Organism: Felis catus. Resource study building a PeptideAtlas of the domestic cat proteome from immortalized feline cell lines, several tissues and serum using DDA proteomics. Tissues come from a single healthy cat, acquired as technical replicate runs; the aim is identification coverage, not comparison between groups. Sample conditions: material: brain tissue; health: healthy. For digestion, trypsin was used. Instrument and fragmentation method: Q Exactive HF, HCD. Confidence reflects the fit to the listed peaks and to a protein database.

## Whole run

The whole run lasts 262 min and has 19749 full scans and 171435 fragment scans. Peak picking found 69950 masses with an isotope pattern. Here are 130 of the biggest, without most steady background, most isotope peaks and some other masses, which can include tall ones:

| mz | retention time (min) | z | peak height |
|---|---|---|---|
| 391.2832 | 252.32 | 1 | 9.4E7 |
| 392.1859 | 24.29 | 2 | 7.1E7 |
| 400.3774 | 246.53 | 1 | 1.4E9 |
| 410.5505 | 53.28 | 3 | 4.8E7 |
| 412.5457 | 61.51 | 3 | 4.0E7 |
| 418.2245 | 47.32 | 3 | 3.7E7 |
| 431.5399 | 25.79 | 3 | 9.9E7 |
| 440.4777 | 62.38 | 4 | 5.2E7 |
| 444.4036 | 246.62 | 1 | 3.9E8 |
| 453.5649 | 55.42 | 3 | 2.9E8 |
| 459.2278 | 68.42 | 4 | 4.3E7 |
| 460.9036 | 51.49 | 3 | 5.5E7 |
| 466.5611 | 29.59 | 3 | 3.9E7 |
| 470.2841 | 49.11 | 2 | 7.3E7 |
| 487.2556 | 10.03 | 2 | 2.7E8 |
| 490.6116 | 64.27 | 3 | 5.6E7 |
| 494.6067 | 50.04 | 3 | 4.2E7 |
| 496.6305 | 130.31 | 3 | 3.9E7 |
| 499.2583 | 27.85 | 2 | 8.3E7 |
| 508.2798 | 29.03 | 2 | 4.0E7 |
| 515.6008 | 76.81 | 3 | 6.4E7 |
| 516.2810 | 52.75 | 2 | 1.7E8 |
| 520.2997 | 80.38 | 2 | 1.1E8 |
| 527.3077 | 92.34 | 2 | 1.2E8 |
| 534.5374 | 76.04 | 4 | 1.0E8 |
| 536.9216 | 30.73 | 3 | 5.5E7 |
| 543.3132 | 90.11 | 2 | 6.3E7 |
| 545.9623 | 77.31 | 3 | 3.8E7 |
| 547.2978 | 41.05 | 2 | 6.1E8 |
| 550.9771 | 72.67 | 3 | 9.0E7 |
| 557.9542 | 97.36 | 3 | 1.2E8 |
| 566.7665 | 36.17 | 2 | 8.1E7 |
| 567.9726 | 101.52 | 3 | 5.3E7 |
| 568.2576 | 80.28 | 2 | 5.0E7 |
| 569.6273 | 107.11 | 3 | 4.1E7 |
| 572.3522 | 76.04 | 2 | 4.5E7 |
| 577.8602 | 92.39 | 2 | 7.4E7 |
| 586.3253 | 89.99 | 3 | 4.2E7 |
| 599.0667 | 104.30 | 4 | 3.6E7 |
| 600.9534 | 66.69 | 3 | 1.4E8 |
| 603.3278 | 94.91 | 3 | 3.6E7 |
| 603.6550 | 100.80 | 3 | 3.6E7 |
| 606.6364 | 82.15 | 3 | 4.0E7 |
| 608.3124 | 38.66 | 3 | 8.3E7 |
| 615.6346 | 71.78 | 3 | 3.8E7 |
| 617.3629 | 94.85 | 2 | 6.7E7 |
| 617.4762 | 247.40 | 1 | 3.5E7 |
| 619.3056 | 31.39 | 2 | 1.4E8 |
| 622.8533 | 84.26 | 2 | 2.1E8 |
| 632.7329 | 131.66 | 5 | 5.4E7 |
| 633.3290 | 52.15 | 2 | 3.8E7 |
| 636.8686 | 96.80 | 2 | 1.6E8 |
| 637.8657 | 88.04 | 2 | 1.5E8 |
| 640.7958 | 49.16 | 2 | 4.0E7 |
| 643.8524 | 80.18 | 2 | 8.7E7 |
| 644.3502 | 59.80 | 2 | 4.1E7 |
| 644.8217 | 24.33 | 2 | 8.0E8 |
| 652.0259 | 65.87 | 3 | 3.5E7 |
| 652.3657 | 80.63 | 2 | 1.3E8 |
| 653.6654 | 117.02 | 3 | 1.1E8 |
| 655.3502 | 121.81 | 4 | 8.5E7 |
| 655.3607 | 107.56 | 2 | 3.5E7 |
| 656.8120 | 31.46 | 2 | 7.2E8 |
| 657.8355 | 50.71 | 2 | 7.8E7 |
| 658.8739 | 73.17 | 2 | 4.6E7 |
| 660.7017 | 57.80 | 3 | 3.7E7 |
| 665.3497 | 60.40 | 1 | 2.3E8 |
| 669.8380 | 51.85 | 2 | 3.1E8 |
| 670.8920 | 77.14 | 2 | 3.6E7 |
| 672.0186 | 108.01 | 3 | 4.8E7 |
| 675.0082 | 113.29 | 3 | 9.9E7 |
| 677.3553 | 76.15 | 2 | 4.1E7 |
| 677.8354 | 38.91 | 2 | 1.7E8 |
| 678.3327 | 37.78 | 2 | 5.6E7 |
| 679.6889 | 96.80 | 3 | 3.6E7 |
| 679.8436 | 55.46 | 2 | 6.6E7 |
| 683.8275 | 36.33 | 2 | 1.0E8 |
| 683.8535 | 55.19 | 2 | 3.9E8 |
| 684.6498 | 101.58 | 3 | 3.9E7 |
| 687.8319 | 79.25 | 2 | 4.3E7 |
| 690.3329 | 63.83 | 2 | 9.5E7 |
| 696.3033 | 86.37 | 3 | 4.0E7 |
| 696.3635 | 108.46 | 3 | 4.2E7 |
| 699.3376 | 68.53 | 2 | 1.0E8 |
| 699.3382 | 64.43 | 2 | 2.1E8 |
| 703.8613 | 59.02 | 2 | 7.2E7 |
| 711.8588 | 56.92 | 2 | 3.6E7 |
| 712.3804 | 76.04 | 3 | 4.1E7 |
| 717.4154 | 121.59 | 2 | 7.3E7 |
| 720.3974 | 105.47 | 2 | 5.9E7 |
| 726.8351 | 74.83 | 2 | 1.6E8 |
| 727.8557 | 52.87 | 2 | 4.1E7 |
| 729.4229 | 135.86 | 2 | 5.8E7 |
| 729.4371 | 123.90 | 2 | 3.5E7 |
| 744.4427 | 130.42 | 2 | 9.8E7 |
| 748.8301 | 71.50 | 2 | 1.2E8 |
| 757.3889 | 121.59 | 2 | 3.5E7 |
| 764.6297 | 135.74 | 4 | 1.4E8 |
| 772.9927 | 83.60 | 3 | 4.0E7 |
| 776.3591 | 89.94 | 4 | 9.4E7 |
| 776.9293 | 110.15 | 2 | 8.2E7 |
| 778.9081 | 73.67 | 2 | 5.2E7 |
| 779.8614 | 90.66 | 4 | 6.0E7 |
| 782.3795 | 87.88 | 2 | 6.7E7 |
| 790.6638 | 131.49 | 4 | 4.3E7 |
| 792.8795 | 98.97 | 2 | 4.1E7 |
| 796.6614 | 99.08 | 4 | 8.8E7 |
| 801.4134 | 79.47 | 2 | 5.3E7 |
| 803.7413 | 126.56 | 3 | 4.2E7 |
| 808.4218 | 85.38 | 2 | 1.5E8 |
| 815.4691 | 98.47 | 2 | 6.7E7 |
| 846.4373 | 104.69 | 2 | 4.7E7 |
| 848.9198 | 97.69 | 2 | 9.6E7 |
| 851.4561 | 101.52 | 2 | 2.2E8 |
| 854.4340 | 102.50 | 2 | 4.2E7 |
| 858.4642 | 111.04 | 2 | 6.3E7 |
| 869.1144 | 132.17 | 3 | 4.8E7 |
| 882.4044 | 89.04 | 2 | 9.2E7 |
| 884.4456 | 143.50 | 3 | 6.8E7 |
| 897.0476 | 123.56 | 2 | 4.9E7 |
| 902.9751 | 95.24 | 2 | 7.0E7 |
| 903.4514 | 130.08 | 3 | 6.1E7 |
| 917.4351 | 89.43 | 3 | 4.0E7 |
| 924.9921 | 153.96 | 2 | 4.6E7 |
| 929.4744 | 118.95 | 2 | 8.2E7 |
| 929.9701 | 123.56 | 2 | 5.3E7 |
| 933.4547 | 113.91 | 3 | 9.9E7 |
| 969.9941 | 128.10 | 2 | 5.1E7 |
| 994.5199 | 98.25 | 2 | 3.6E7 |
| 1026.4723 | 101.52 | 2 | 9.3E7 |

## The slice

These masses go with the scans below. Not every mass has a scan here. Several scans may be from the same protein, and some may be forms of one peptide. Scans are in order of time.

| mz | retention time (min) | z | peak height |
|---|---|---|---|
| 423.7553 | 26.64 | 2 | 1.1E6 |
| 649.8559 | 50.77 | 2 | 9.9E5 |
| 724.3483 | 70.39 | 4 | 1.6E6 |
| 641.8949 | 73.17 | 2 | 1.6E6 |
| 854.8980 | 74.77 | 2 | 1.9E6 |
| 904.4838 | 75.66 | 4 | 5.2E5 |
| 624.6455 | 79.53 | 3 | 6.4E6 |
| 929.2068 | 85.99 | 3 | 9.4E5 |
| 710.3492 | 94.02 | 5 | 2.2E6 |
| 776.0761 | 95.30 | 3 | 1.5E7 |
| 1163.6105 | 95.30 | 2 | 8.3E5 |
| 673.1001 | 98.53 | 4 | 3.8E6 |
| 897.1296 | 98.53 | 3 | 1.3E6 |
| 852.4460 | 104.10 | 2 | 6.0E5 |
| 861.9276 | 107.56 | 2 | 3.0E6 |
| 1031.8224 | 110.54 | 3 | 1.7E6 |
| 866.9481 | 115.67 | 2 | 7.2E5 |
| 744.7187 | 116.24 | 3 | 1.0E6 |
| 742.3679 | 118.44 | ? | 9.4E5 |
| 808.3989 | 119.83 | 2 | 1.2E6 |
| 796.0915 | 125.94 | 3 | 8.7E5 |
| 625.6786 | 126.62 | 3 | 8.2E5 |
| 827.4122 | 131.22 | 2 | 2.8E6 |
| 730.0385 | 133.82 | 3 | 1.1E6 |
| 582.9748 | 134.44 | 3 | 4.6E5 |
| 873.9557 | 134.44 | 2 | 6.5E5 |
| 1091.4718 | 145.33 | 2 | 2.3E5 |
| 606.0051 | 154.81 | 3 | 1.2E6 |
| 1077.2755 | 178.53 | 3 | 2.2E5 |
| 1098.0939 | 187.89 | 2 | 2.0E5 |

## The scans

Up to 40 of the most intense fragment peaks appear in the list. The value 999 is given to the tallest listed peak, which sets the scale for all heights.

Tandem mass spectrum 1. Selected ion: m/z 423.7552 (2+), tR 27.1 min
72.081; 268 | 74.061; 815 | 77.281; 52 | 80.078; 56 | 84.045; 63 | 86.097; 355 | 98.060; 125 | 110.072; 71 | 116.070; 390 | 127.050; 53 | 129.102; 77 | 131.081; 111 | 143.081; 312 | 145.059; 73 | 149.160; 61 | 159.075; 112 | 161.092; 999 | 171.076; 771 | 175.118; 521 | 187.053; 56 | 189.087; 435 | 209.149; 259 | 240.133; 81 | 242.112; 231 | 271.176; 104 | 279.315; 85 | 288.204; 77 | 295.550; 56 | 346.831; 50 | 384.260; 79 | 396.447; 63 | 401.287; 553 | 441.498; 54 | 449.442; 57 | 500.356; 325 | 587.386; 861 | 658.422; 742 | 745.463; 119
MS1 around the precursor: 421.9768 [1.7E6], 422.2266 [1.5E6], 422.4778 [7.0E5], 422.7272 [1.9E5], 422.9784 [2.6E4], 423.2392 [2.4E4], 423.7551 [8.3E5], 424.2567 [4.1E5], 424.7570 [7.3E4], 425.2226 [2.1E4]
Peak labels:
| m/z | ion |
|---|---|
| 175.118 | y1 +R |
| 288.204 | y2 +L |
| 401.287 | y3 +I |
| 500.356 | y4 +V |
| 587.386 | y5 +S |
| 658.422 | y6 +A |
| 745.463 | y7 +S |
| 189.087 | b2 +TS |
| 271.176 | y2-NH3 |
| 384.260 | y3-NH3 |
| 171.076 | b2-H2O |
| 242.112 | b3-H2O |
| 74.061 | a1 |
| 161.092 | a2 |
| 131.081 | internal SA-CO |
| 159.075 | internal SA |
| 72.081 | V immonium |
| 86.097 | L/I immonium |
Best candidate: TSASVILR
Estimated confidence: 99%

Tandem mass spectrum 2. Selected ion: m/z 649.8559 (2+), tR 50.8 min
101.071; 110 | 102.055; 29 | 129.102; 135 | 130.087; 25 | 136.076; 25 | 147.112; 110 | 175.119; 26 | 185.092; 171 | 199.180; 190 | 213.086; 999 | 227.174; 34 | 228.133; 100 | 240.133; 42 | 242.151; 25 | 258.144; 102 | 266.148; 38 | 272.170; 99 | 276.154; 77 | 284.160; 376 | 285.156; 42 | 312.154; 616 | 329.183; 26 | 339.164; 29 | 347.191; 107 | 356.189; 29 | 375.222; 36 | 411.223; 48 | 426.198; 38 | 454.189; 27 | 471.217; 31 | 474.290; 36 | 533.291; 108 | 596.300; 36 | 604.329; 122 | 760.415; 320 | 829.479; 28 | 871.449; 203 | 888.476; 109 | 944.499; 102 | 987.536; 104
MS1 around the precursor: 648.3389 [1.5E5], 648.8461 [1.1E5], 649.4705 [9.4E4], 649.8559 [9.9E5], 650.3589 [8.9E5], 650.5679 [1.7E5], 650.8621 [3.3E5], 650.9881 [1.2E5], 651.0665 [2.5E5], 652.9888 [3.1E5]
Peak labels:
| m/z | ion |
|---|---|
| 147.112 | y1 +K |
| 276.154 | y2 +E |
| 347.191 | y3 +A |
| 533.291 | y5 +SV |
| 604.329 | y6 +A |
| 760.415 | y8 +GV |
| 888.476 | y9 +Q |
| 987.536 | y10 +V |
| 213.086 | b2 +[+26.0157]-EG |
| 312.154 | b3 +V |
| 411.223 | b4 +V |
| 596.300 | b6 +QG |
| 129.102 | y1-H2O |
| 130.087 | y1-NH3 |
| 258.144 | y2-H2O |
| 329.183 | y3-H2O |
| 871.449 | y9-NH3 |
| 185.092 | a2 |
| 284.160 | a3 |
| 228.133 | internal VQ |
| 285.156 | internal VQG |
| 356.189 | internal QGVA |
| 101.071 | Q immonium |
| 102.055 | E immonium |
Best candidate: [+26.0157]-EGVVQGVASVAEK
Estimated confidence: 90%

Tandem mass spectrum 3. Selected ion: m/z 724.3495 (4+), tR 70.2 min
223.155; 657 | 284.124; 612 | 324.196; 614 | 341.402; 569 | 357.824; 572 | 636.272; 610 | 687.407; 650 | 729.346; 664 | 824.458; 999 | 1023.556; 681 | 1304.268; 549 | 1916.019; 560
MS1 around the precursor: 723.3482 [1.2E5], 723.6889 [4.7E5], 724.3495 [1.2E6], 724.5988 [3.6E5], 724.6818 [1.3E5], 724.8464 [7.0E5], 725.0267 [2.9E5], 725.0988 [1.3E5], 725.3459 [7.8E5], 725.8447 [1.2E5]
Peak labels:
| m/z | ion |
|---|---|
| 687.407 | y6 |
| 824.458 | y7 +H |
| 1023.556 | y10 +GAA |
| 284.124 | b3 +GPE |
| 636.272 | b7-H2O |
Best candidate: GPEPSGEDQQQALEQFEGAAHSTPVRK at M+1
Estimated confidence: 55%
Other possibilities: other (confidence 45%)

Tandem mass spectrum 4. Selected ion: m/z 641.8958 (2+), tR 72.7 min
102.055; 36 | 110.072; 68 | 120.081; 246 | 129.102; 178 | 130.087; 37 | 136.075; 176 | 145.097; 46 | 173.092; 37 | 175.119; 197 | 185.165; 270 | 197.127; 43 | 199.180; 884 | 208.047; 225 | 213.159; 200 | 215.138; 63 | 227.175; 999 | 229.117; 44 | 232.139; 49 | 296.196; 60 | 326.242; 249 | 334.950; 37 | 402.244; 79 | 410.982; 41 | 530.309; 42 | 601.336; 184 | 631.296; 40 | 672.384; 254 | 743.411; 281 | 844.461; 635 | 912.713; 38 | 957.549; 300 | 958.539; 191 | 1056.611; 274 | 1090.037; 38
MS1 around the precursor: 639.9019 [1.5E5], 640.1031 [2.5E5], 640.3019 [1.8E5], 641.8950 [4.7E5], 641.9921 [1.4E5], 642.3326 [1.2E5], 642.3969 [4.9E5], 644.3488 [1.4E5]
Peak labels:
| m/z | ion |
|---|---|
| 175.119 | y1 +R |
| 232.139 | y2 +G |
| 402.244 | y4 +GI |
| 530.309 | y5 +Q |
| 601.336 | y6 +A |
| 672.384 | y7 +A |
| 743.411 | y8 +A |
| 844.461 | y9 +T |
| 957.549 | y10 +L |
| 1056.611 | y11 +V |
| 227.175 | b2 +II |
| 326.242 | b3 +V |
| 199.180 | a2 |
| 145.097 | internal TA-CO |
| 173.092 | internal TA |
| 185.165 | internal IV-CO |
| 197.127 | internal LT-H2O |
| 213.159 | internal IV |
| 215.138 | internal LT |
Best candidate: IIVLTAAAQGIGR
Estimated confidence: 99%

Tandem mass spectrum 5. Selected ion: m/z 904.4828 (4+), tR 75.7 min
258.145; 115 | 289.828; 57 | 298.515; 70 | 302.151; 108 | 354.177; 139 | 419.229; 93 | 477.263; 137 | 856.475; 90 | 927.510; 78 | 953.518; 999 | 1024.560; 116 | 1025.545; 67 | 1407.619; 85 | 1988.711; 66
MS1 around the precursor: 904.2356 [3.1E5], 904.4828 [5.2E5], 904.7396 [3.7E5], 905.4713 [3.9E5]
Peak labels:
| m/z | ion |
|---|---|
| 953.518 | b9 |
| 477.263 | b9^2+ |
| 258.145 | y2-H2O |
| 302.151 | internal PFG |
Best candidate: LIEGLKSPDTSLLLPDLLPMTDPFGSTSDAVIEK at M+2
Estimated confidence: 40%
Other possibilities: other (confidence 60%)

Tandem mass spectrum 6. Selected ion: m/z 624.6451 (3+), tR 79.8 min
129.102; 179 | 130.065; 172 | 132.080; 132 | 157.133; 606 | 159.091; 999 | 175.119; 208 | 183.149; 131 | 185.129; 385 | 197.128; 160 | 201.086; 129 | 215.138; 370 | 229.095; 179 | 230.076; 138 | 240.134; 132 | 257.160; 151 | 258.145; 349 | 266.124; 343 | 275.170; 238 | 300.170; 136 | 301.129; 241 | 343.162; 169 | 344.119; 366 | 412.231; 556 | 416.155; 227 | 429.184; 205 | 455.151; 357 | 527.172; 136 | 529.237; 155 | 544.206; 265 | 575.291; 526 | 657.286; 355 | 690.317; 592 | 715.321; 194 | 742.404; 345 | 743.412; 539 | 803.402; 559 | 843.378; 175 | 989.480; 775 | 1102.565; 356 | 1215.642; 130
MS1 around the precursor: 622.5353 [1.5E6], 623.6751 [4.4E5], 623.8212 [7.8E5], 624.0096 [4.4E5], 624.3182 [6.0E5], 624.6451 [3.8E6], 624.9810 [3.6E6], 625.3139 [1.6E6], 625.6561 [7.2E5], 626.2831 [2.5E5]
Peak labels:
| m/z | ion |
|---|---|
| 275.170 | y2 +QK |
| 412.231 | y3 +H |
| 575.291 | y4 +Y |
| 690.317 | y5 +D |
| 803.402 | y6 +L |
| 989.480 | y7 +W |
| 1102.565 | y8 +L |
| 1215.642 | y9 +L |
| 185.129 | b2 +IA |
| 657.286 | b6 |
| 129.102 | y1-H2O |
| 257.160 | y2-H2O |
| 258.145 | y2-NH3 |
| 157.133 | a2 |
| 201.086 | internal AE |
| 229.095 | internal NN |
| 230.076 | internal ND |
| 266.124 | internal HQ |
| 300.170 | internal LW |
| 301.129 | internal YH |
| 343.162 | internal NDL |
| 344.119 | internal NND |
| 416.155 | internal DYH |
| 429.184 | internal YHQ |
| 529.237 | internal LDYH |
| 159.091 | W immonium |
Best candidate: IAENNDLLWLDYHQK
Estimated confidence: 99%

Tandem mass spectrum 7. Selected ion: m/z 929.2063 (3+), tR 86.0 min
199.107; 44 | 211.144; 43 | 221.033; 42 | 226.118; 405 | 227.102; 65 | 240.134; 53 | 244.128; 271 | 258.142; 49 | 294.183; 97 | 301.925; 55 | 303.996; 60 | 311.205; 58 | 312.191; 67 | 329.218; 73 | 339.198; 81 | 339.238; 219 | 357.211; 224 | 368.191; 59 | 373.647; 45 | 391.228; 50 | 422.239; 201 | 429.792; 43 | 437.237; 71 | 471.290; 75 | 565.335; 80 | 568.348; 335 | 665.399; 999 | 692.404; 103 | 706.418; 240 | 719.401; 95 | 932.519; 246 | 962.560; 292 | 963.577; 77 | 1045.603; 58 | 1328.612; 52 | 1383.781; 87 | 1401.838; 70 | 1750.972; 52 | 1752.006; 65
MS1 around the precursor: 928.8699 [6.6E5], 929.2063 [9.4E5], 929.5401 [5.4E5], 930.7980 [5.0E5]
Peak labels:
| m/z | ion |
|---|---|
| 471.290 | y4 |
| 568.348 | y5 +P |
| 665.399 | y6 +P |
| 962.560 | y9 +PSL |
| 1383.781 | y13 |
| 692.404 | y13^2+ |
| 1750.972 | y17 |
| 244.128 | b3 +GSV |
| 357.211 | b4 +L |
| 1401.838 | b14 |
| 258.142 | y2-NH3 |
| 719.401 | y14-NH3^2+ |
| 226.118 | b3-H2O |
| 339.198 | b4-H2O |
| 329.218 | a4 |
| 199.107 | internal PE-CO |
| 211.144 | internal LP |
| 227.102 | internal PE |
| 240.134 | internal AAP |
| 339.238 | internal PLK |
| 368.191 | internal PQAA |
| 422.239 | internal PPVQ |
| 437.237 | internal LPEP |
| 565.335 | internal PEPLK |
Best candidate: GSVLLPEPLKPQAAPPVQPSLPPPVQK at M+1
Estimated confidence: 85%
Other possibilities: other (confidence 15%)

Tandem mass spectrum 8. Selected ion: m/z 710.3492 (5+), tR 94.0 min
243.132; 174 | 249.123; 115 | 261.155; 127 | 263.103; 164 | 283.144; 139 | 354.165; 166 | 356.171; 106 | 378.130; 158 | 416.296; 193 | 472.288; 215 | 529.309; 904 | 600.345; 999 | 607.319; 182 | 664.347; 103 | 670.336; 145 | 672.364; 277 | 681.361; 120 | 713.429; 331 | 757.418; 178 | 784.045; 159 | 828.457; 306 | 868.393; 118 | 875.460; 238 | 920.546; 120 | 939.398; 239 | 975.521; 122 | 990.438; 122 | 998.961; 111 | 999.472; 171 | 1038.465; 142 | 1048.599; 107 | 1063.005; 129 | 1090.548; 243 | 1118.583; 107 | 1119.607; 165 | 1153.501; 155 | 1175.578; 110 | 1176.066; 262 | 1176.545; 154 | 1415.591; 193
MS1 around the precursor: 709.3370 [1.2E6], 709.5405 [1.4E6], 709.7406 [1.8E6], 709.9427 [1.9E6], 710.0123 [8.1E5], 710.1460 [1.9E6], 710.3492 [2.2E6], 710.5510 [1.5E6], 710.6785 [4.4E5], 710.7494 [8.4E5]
Peak labels:
| m/z | ion |
|---|---|
| 261.155 | y2 +NK |
| 672.364 | y11^2+ |
| 757.418 | y13^2+ +GI |
| 356.171 | b3 +FAH |
| 868.393 | b8-H2O |
Best candidate: FAHTNVESLVNKYDDN[+0.9840]GEGITLFRPSHLMNK
Estimated confidence: 40%
Other possibilities: FAHTNVESLVN[+0.9840]KYDDNGEGITLFRPSHLMNK (confidence 10%); FAHTNVESLVNKYDDNGEGITLFRPSHLMNK at M+1 (confidence 10%); other (confidence 40%)

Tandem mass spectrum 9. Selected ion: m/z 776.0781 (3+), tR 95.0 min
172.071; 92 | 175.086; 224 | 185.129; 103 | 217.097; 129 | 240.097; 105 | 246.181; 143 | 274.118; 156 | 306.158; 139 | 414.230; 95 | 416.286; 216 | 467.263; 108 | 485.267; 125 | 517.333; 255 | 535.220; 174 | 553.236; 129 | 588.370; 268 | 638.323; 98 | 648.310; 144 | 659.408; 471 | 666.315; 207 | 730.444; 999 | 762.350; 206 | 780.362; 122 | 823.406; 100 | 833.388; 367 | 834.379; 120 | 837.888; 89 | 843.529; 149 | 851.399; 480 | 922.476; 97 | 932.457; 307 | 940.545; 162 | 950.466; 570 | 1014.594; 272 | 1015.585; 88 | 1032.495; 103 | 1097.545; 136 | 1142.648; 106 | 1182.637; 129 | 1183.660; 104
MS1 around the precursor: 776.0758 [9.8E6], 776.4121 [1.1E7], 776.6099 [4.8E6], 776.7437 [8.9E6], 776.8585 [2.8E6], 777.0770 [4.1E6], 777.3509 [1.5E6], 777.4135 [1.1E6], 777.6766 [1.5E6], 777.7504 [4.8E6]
Peak labels:
| m/z | ion |
|---|---|
| 246.181 | y2 +VK |
| 416.286 | y4 +GL |
| 517.333 | y5 +T |
| 588.370 | y6 +A |
| 659.408 | y7 +A |
| 730.444 | y8 +A |
| 843.529 | y9 +I |
| 1014.594 | y11 +GN |
| 1142.648 | y13 +GA |
| 553.236 | b5 |
| 666.315 | b6 +L |
| 780.362 | b8 +GG |
| 851.399 | b9 +A |
| 950.466 | b10 +V |
| 1097.545 | b11 +F |
| 940.545 | y10-NH3 |
| 240.097 | b2-H2O |
| 535.220 | b5-H2O |
| 648.310 | b6-H2O |
| 762.350 | b8-H2O |
| 833.388 | b9-H2O |
| 834.379 | b9-NH3 |
| 932.457 | b10-H2O |
| 638.323 | a6 |
| 823.406 | a9 |
| 922.476 | a10 |
| 172.071 | internal GN |
| 185.129 | internal IA |
Best candidate: EQASHLGGAVFSGAGNIAAATGLVK
Estimated confidence: 99%

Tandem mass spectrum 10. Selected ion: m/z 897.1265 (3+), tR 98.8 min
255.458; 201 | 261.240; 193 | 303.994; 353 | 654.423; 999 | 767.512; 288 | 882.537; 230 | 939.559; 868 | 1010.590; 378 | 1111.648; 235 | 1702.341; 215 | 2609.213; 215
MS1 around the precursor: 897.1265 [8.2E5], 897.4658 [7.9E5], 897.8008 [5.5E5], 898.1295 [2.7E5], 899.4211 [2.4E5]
Peak labels:
| m/z | ion |
|---|---|
| 654.423 | y6 |
| 767.512 | y7 +I |
| 882.537 | y8 +D |
| 939.559 | y9 +G |
| 1010.590 | y10 +A |
| 1111.648 | y11 +T |
Best candidate: KTFSHELSDFGLESTAGDIPVVAIR
Estimated confidence: 90%

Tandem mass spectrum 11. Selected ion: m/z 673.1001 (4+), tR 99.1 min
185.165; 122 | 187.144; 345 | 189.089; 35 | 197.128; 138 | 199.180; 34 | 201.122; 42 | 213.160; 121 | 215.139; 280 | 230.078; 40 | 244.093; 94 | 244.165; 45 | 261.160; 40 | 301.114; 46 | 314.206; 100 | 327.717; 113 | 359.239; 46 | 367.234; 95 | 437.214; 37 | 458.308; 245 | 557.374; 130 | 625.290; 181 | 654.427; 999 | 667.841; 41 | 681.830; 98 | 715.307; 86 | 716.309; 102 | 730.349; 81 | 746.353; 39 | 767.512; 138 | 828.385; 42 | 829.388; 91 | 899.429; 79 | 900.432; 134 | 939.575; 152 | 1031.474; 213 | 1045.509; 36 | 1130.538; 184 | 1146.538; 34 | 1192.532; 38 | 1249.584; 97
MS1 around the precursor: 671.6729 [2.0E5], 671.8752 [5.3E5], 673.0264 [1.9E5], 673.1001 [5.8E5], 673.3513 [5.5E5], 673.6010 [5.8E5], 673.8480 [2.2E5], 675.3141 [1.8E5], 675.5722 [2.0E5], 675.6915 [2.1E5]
Peak labels:
| m/z | ion |
|---|---|
| 359.239 | y3 +AIR |
| 458.308 | y4 +V |
| 557.374 | y5 +V |
| 654.427 | y6 +P |
| 327.717 | y6^2+ |
| 767.512 | y7 +I |
| 730.349 | b6 |
| 1249.584 | b11 |
| 625.290 | b11^2+ |
| 681.830 | b12^2+ +L |
| 746.353 | b13^2+ +E |
| 197.128 | internal PV |
| 201.122 | internal LS |
| 244.093 | internal AGD |
| 367.234 | internal PVVA |
Best candidate: KTFSHELSDFGLESTAGDIPVVAIR
Estimated confidence: 90%
Likely also present: TLVMAIYDFDR [z=2] - b2 215.139, b3 314.206, y3 437.214, y5 715.307, y6 828.385, y7 899.429

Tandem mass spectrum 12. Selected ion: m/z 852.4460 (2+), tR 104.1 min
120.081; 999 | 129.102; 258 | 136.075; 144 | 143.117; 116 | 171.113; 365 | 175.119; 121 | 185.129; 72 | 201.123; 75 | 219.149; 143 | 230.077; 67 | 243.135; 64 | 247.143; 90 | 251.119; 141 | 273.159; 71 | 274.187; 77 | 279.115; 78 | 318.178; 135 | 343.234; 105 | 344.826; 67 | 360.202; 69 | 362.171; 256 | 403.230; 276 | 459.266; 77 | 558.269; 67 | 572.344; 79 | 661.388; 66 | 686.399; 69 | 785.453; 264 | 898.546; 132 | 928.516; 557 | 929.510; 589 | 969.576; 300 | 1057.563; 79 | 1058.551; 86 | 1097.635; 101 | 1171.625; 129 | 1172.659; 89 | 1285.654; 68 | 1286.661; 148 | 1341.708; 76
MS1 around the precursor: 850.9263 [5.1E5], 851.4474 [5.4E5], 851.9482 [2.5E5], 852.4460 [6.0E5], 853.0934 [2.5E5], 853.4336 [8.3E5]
Peak labels:
| m/z | ion |
|---|---|
| 175.119 | y1 +R |
| 360.202 | y3 +AN |
| 459.266 | y4 +V |
| 572.344 | y5 +I |
| 686.399 | y6 +N |
| 785.453 | y7 +V |
| 898.546 | y8 +I |
| 969.576 | y9 +A |
| 1097.635 | y10 +Q |
| 1341.708 | y12 +DE |
| 120.081 | F immonium |
Best candidate: GFGTDEQAIVNIVANR
Estimated confidence: 99%

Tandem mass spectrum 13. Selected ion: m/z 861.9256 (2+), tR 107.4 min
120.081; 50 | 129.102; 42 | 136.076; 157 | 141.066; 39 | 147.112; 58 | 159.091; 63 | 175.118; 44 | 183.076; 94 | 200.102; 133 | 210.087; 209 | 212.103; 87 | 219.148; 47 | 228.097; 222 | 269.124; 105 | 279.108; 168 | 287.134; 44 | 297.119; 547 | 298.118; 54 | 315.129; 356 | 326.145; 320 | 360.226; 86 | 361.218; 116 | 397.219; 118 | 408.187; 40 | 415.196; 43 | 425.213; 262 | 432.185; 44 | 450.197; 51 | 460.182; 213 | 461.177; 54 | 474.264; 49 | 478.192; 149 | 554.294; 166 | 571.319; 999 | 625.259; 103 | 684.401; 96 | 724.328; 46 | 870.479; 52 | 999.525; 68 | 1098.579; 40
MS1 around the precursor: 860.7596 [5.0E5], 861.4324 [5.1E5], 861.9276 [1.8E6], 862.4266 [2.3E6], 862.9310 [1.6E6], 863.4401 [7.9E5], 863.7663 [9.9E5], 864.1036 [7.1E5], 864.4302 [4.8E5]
Peak labels:
| m/z | ion |
|---|---|
| 147.112 | y1 +K |
| 571.319 | b6 |
| 684.401 | b7 +L |
| 870.479 | b9 +SV |
| 129.102 | y1-H2O |
| 159.091 | W immonium |
Best candidate: ALTGIDLSVC[+57.0215]TQWMK
Estimated confidence: 55%
Other possibilities: KGANGYGFNLHSDKSK (confidence 10%); other (confidence 35%)

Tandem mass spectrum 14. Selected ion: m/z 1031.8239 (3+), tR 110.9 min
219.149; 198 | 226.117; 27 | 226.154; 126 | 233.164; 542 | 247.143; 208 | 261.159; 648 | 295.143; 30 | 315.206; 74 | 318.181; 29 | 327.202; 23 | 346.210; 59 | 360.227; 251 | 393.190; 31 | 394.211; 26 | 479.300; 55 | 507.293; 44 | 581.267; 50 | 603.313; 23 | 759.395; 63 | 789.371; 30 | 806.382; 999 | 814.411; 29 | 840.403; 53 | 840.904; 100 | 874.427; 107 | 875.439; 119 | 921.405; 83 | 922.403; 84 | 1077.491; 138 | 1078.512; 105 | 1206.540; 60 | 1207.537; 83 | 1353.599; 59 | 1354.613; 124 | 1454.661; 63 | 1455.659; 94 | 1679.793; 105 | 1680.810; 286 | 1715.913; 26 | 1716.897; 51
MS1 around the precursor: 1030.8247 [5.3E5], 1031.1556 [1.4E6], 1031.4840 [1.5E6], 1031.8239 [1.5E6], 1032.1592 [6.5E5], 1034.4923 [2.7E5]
Peak labels: nothing assigned
Best candidate: none found

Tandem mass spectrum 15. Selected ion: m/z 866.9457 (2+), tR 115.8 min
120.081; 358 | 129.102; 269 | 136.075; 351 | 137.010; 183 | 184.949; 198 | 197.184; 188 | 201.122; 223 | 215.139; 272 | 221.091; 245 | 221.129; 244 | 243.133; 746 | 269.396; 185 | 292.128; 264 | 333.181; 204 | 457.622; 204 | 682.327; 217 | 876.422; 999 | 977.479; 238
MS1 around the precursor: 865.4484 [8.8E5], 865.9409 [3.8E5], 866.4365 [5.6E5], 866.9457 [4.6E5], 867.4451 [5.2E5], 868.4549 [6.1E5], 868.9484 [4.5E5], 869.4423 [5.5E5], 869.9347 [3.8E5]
Peak labels:
| m/z | ion |
|---|---|
| 333.181 | y3 +DAK |
| 682.327 | y6 +AMF |
| 876.422 | y8 +PP |
| 977.479 | y9 +T |
| 243.133 | b2 +EL |
| 129.102 | y1-H2O |
| 201.122 | y2-NH3 |
| 215.139 | a2 |
| 120.081 | F immonium |
Best candidate: ELMVALVTPPAMFDAK
Estimated confidence: 90%

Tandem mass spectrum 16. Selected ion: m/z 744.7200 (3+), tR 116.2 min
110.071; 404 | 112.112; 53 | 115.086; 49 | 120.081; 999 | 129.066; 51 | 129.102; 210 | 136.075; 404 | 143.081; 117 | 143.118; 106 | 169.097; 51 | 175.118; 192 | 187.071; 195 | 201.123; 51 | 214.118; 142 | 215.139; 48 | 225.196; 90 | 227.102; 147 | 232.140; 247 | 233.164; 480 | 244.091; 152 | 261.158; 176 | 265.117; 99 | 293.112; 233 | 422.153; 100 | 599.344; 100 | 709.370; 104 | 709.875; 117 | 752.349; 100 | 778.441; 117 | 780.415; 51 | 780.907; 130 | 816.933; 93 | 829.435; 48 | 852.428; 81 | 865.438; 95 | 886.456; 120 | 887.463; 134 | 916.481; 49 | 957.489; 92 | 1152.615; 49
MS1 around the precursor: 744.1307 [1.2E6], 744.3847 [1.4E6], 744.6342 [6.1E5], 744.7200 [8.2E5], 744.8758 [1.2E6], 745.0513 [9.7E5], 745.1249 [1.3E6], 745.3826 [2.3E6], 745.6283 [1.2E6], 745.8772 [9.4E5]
Peak labels:
| m/z | ion |
|---|---|
| 778.441 | y6 |
| 1152.615 | y10 |
| 261.158 | b2 +FL |
| 852.428 | b7 |
| 129.102 | y1-H2O |
| 233.164 | a2 |
| 422.153 | internal YEE |
| 120.081 | F immonium |
| 136.075 | Y immonium |
Best candidate: FLYEELGLDSTSVFENLKK
Estimated confidence: 60%
Other possibilities: other (confidence 40%)

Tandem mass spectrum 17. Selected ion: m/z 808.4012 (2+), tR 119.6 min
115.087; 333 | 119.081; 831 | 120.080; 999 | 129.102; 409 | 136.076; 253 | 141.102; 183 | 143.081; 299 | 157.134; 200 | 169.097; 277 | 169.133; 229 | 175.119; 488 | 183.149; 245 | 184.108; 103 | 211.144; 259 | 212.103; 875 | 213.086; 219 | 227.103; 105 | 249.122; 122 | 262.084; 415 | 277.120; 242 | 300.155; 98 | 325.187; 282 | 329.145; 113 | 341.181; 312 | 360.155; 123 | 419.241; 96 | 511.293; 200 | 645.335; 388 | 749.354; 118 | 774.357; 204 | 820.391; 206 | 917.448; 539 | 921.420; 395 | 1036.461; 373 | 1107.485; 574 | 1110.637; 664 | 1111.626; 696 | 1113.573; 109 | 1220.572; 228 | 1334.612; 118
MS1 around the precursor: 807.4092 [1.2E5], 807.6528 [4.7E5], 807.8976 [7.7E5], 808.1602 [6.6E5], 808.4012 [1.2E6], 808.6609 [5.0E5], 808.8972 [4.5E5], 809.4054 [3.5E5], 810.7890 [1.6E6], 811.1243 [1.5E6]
Peak labels:
| m/z | ion |
|---|---|
| 175.119 | y1 +R |
| 774.357 | y6 |
| 921.420 | y7 +F |
| 1036.461 | y8 +D |
| 1107.485 | y9 +A |
| 1220.572 | y10 +L |
| 1334.612 | y11 +N |
| 157.134 | a2 |
| 300.155 | internal LAD |
| 325.187 | internal PNL |
| 120.080 | F immonium |
| 136.076 | Y immonium |
Best candidate: IAPNLADFAFSMYR
Estimated confidence: 99%

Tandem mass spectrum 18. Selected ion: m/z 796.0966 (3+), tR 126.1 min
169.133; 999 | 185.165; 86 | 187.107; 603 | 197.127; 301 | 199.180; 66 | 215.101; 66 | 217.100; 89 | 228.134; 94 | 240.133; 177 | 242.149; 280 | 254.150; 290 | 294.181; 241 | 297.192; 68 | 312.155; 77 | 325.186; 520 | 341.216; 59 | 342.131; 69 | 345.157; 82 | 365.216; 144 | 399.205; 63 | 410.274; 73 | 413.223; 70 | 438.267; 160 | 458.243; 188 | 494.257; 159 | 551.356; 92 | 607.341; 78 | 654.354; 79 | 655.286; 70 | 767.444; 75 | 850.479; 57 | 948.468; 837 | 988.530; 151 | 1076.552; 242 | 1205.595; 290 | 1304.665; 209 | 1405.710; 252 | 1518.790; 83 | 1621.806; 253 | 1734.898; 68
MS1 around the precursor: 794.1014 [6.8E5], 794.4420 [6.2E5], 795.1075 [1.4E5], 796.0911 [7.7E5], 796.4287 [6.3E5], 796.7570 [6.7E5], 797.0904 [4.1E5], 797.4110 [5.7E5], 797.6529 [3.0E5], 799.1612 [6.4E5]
Peak labels:
| m/z | ion |
|---|---|
| 294.181 | y2 +FK |
| 365.216 | y3 +A |
| 494.257 | y4 +E |
| 607.341 | y5 +I |
| 948.468 | y8 +PED |
| 1076.552 | y9 +K |
| 1205.595 | y10 +E |
| 1304.665 | y11 +V |
| 1405.710 | y12 +T |
| 1518.790 | y13 +I |
| 1621.806 | y14 +C |
| 1734.898 | y15 +I |
| 988.530 | y18^2+ +GAI |
| 215.101 | b2 +DV |
| 312.155 | b3 +P |
| 187.107 | a2 |
| 169.133 | internal VP-CO |
| 197.127 | internal VP |
| 217.100 | internal IC |
| 228.134 | internal VGA |
| 242.149 | internal GAI |
| 254.150 | internal PVG |
| 325.186 | internal PVGA |
| 341.216 | internal VGAI |
| 438.267 | internal PVGAI |
| 551.356 | internal PVGAII |
| 655.286 | internal PEDIEA |
Best candidate: DVPVGAIICITVEKPEDIEAFK
Estimated confidence: 99%

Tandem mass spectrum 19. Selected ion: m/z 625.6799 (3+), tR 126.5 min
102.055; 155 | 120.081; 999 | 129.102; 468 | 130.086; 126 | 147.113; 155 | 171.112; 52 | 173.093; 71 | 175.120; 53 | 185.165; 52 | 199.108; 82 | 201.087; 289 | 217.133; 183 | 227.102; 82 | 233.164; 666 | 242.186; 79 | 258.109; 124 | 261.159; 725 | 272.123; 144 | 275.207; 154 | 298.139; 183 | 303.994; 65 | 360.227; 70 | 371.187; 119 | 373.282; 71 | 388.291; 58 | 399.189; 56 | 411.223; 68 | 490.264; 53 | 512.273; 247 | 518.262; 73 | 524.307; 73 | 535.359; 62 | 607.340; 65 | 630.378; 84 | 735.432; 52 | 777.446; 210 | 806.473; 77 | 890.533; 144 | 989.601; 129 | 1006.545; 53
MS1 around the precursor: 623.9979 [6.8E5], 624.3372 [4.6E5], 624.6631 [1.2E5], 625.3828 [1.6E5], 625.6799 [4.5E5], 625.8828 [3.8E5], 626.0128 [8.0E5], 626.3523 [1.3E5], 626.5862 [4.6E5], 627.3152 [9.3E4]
Peak labels:
| m/z | ion |
|---|---|
| 147.113 | y1 +K |
| 275.207 | y2 +K |
| 388.291 | y3 +L |
| 535.359 | y4 +F |
| 735.432 | y6 +EA |
| 806.473 | y7 +A |
| 1006.545 | y9 +AE |
| 199.108 | b2 +TP |
| 399.189 | b4 +EA |
| 512.273 | b5 +L |
| 129.102 | y1-H2O |
| 130.086 | y1-NH3 |
| 607.340 | b6-H2O |
| 171.112 | a2 |
| 272.123 | internal AEA |
| 298.139 | internal PEA |
| 411.223 | internal PEAL |
| 524.307 | internal PEALL |
| 102.055 | E immonium |
| 120.081 | F immonium |
Best candidate: TPEALLPFAEAEAFLKK
Estimated confidence: 99%
Likely also present: LFVLFGAEILK [z=2] - b2 261.159, b3 360.227, y3 373.282, y6 630.378, y7 777.446, y8 890.533, y9 989.601

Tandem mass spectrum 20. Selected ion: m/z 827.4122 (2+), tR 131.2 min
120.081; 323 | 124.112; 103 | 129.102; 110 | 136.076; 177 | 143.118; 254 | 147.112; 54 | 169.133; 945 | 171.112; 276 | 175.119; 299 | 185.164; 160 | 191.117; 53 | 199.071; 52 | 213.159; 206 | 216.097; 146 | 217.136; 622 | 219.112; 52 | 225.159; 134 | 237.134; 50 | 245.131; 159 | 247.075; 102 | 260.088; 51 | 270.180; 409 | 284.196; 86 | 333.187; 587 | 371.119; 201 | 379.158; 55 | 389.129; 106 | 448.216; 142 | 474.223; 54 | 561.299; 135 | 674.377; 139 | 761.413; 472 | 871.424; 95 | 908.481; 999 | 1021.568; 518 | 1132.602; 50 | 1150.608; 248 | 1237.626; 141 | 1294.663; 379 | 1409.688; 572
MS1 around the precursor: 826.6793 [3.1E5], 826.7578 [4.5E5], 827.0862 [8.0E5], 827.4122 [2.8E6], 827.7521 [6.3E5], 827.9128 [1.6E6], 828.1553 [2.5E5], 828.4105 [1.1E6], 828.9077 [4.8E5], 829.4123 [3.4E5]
Peak labels:
| m/z | ion |
|---|---|
| 175.119 | y1 +R |
| 333.187 | y3 +SA |
| 448.216 | y4 +D |
| 561.299 | y5 +L |
| 674.377 | y6 +L |
| 761.413 | y7 +S |
| 908.481 | y8 +F |
| 1021.568 | y9 +I |
| 1150.608 | y10 +E |
| 1294.663 | y12 +GS |
| 1409.688 | y13 +D |
| 245.131 | b2 +LM |
| 1132.602 | y10-H2O |
| 217.136 | a2 |
| 247.075 | internal MD |
| 260.088 | internal DGS |
| 389.129 | internal DGSE |
| 120.081 | F immonium |
Best candidate: LMDGSEIFSLLDSAR
Estimated confidence: 99%

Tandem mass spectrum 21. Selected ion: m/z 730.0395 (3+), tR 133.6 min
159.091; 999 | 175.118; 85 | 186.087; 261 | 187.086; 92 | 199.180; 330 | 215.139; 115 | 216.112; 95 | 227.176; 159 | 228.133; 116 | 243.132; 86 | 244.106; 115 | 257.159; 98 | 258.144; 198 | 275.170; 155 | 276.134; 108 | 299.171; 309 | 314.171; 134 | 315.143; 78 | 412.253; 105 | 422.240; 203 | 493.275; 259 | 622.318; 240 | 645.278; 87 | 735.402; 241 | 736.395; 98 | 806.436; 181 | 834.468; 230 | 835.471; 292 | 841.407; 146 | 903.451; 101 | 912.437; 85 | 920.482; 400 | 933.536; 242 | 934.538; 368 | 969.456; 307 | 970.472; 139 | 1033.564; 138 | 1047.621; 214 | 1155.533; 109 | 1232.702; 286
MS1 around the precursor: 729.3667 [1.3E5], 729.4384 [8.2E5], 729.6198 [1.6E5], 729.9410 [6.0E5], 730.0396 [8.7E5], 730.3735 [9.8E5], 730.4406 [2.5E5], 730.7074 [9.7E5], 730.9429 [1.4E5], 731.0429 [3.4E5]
Peak labels:
| m/z | ion |
|---|---|
| 275.170 | y2 +QK |
| 422.240 | y3 +F |
| 493.275 | y4 +A |
| 622.318 | y5 +E |
| 735.402 | y6 +L |
| 806.436 | y7 +A |
| 920.482 | y8 +N |
| 1033.564 | y9 +L |
| 645.278 | b7 |
| 841.407 | b9 +PV |
| 912.437 | b10 +A |
| 969.456 | b11 +G |
| 1155.533 | b12 +W |
| 257.159 | y2-H2O |
| 258.144 | y2-NH3 |
| 903.451 | y8-NH3 |
| 186.087 | internal NA |
| 215.139 | internal LE-CO |
| 216.112 | internal GW-CO |
| 228.133 | internal LN |
| 243.132 | internal LE |
| 244.106 | internal GW |
| 276.134 | internal FQ |
| 299.171 | internal LNA |
| 314.171 | internal ALE |
| 315.143 | internal AGW |
| 412.253 | internal LNAL |
| 159.091 | W immonium |
Best candidate: GATDDKGPVAGWLNALEAFQK
Estimated confidence: 99%

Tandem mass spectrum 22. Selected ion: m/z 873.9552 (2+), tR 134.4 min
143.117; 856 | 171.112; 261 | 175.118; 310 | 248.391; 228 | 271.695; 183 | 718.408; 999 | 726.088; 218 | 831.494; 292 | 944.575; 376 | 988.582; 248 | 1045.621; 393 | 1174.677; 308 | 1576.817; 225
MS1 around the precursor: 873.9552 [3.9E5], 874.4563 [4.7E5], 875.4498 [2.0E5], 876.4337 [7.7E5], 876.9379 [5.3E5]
Peak labels:
| m/z | ion |
|---|---|
| 175.118 | y1 +R |
| 718.408 | y6 |
| 831.494 | y7 +I |
| 944.575 | y8 +L |
| 1045.621 | y9 +T |
| 1174.677 | y10 +E |
| 1576.817 | y14 |
| 171.112 | b2 +GI |
| 143.117 | a2 |
Best candidate: GIGTDEETLISILTER
Estimated confidence: 90%

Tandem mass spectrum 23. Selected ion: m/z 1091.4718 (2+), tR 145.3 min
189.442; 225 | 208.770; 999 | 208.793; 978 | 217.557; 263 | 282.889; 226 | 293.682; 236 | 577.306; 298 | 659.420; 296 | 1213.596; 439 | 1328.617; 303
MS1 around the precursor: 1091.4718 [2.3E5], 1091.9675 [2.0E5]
Peak labels:
| m/z | ion |
|---|---|
| 577.306 | y5 |
| 1213.596 | y10 |
| 1328.617 | y11 +D |
Best candidate: YSDEGGNMDFDNFISCLVR
Estimated confidence: 60%
Other possibilities: other (confidence 40%)

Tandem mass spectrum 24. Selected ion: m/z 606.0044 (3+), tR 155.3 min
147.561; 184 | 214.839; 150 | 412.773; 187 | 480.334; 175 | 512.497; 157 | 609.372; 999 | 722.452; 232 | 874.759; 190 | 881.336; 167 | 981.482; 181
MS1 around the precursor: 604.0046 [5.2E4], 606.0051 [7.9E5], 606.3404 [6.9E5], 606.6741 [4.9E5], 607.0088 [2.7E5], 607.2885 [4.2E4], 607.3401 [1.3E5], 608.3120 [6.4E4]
Peak labels:
| m/z | ion |
|---|---|
| 981.482 | y8 |
| 480.334 | b4 |
| 609.372 | b5 +E |
| 722.452 | b6 +I |
Best candidate: RLPLEILEFVQEAMK
Estimated confidence: 90%

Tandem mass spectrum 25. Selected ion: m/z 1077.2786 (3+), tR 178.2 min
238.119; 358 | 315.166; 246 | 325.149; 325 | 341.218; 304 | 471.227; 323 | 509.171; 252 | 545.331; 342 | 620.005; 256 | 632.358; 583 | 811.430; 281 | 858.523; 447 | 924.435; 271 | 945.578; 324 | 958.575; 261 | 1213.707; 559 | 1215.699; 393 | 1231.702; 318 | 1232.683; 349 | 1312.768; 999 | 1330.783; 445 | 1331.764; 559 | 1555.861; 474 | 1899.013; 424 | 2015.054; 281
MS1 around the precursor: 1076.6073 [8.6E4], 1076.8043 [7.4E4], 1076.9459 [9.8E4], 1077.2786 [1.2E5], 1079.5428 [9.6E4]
Peak labels:
| m/z | ion |
|---|---|
| 545.331 | y5 |
| 632.358 | y6 +S |
| 858.523 | y8 +LL |
| 1555.861 | y14 |
| 341.218 | b4 |
| 945.578 | b10 |
| 1231.702 | b13 +QAS |
| 1330.783 | b14 +V |
| 315.166 | y3-H2O |
| 1213.707 | b13-H2O |
| 1312.768 | b14-H2O |
| 471.227 | internal PIME |
Best candidate: VAIGVVVGHIQASVPASSPIMEQVLLSLVEGK at M+2
Estimated confidence: 90%

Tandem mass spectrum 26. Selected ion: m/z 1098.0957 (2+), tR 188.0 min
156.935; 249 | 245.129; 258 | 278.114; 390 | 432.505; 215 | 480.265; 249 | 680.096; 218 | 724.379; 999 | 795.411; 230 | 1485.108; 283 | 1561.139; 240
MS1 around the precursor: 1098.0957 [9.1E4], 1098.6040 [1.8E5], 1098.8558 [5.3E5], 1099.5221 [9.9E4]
Peak labels:
| m/z | ion |
|---|---|
| 480.265 | y3 +WFK |
| 724.379 | y5 +PF |
| 795.411 | y6 +A |
| 278.114 | b2 +YN |
| 245.129 | internal PF |
Best candidate: YNIGLNETLLGIVAPFWFK
Estimated confidence: 60%
Other possibilities: other (confidence 40%)

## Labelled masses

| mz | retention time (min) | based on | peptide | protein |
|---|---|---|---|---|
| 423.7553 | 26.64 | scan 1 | TSASVILR | TCP1 |
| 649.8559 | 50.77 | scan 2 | [+26.0157]-EGVVQGVASVAEK | SNCB |
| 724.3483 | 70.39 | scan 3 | GPEPSGEDQQQALEQFEGAAHSTPVRK at M+1 (uncertain) | EPB41L3, if the peptide is right |
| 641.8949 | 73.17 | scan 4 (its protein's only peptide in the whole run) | IIVLTAAAQGIGR | BDH2 (rests on one peptide) |
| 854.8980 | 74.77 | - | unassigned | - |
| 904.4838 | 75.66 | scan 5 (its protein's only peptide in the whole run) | LIEGLKSPDTSLLLPDLLPMTDPFGSTSDAVIEK at M+2 (only a guess) | AAK1, if the peptide is right (rests on one peptide) |
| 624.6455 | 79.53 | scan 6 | IAENNDLLWLDYHQK | BIN1 |
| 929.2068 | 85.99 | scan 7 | GSVLLPEPLKPQAAPPVQPSLPPPVQK at M+1 | SYNJ1 |
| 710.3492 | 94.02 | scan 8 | FAHTNVESLVNKYDDN[+0.9840]GEGITLFRPSHLMNK (only a guess) | PDIA3, if the peptide is right |
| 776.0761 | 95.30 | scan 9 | EQASHLGGAVFSGAGNIAAATGLVK | SNCB |
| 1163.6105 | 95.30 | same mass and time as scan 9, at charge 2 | EQASHLGGAVFSGAGNIAAATGLVK | SNCB |
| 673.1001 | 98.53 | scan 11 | KTFSHELSDFGLESTAGDIPVVAIR | PDIA3 |
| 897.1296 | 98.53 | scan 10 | KTFSHELSDFGLESTAGDIPVVAIR | PDIA3 |
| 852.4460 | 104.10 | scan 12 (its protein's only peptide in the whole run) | GFGTDEQAIVNIVANR | PPP3CB (rests on one peptide) |
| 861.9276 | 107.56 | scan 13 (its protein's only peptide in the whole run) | ALTGIDLSVC[+57.0215]TQWMK (uncertain) | CCAR1, if the peptide is right (rests on one peptide) |
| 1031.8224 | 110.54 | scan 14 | unassigned | - |
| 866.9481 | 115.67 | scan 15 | ELMVALVTPPAMFDAK | ANXA3 |
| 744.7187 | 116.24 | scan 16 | FLYEELGLDSTSVFENLKK (uncertain) | PREPL, if the peptide is right |
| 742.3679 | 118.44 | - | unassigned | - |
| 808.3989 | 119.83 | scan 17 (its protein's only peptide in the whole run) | IAPNLADFAFSMYR | SERPINA4 (rests on one peptide) |
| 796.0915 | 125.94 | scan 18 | DVPVGAIICITVEKPEDIEAFK | DLAT |
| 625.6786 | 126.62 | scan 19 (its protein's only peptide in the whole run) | TPEALLPFAEAEAFLKK | MAP7D1 (rests on one peptide) |
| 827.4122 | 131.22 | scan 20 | LMDGSEIFSLLDSAR | EPB41L3 |
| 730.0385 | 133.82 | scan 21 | GATDDKGPVAGWLNALEAFQK | CNDP2 |
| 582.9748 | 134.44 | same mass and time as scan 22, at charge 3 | GIGTDEETLISILTER | ANXA3 |
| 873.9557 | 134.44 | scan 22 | GIGTDEETLISILTER | ANXA3 |
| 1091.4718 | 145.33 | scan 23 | YSDEGGNMDFDNFISCLVR (uncertain) | PCYOX1, if the peptide is right |
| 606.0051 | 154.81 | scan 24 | RLPLEILEFVQEAMK | PLCB1 |
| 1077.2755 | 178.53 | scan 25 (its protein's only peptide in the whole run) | VAIGVVVGHIQASVPASSPIMEQVLLSLVEGK at M+2 | NCKIPSD (rests on one peptide) |
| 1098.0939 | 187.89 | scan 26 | YNIGLNETLLGIVAPFWFK (uncertain) | ECI1, if the peptide is right |

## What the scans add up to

- Scans 2 and 9: 2 peptides of Beta-synuclein (SNCB, A0ABI7ZH18). These scans cover residues 115-127 and 130-154 of its 200 residues.
- Scans 15 and 22: 2 peptides of Annexin (ANXA3, A0ABI7Z9A7). These scans cover residues 179-194 and 228-243 of its 469 residues.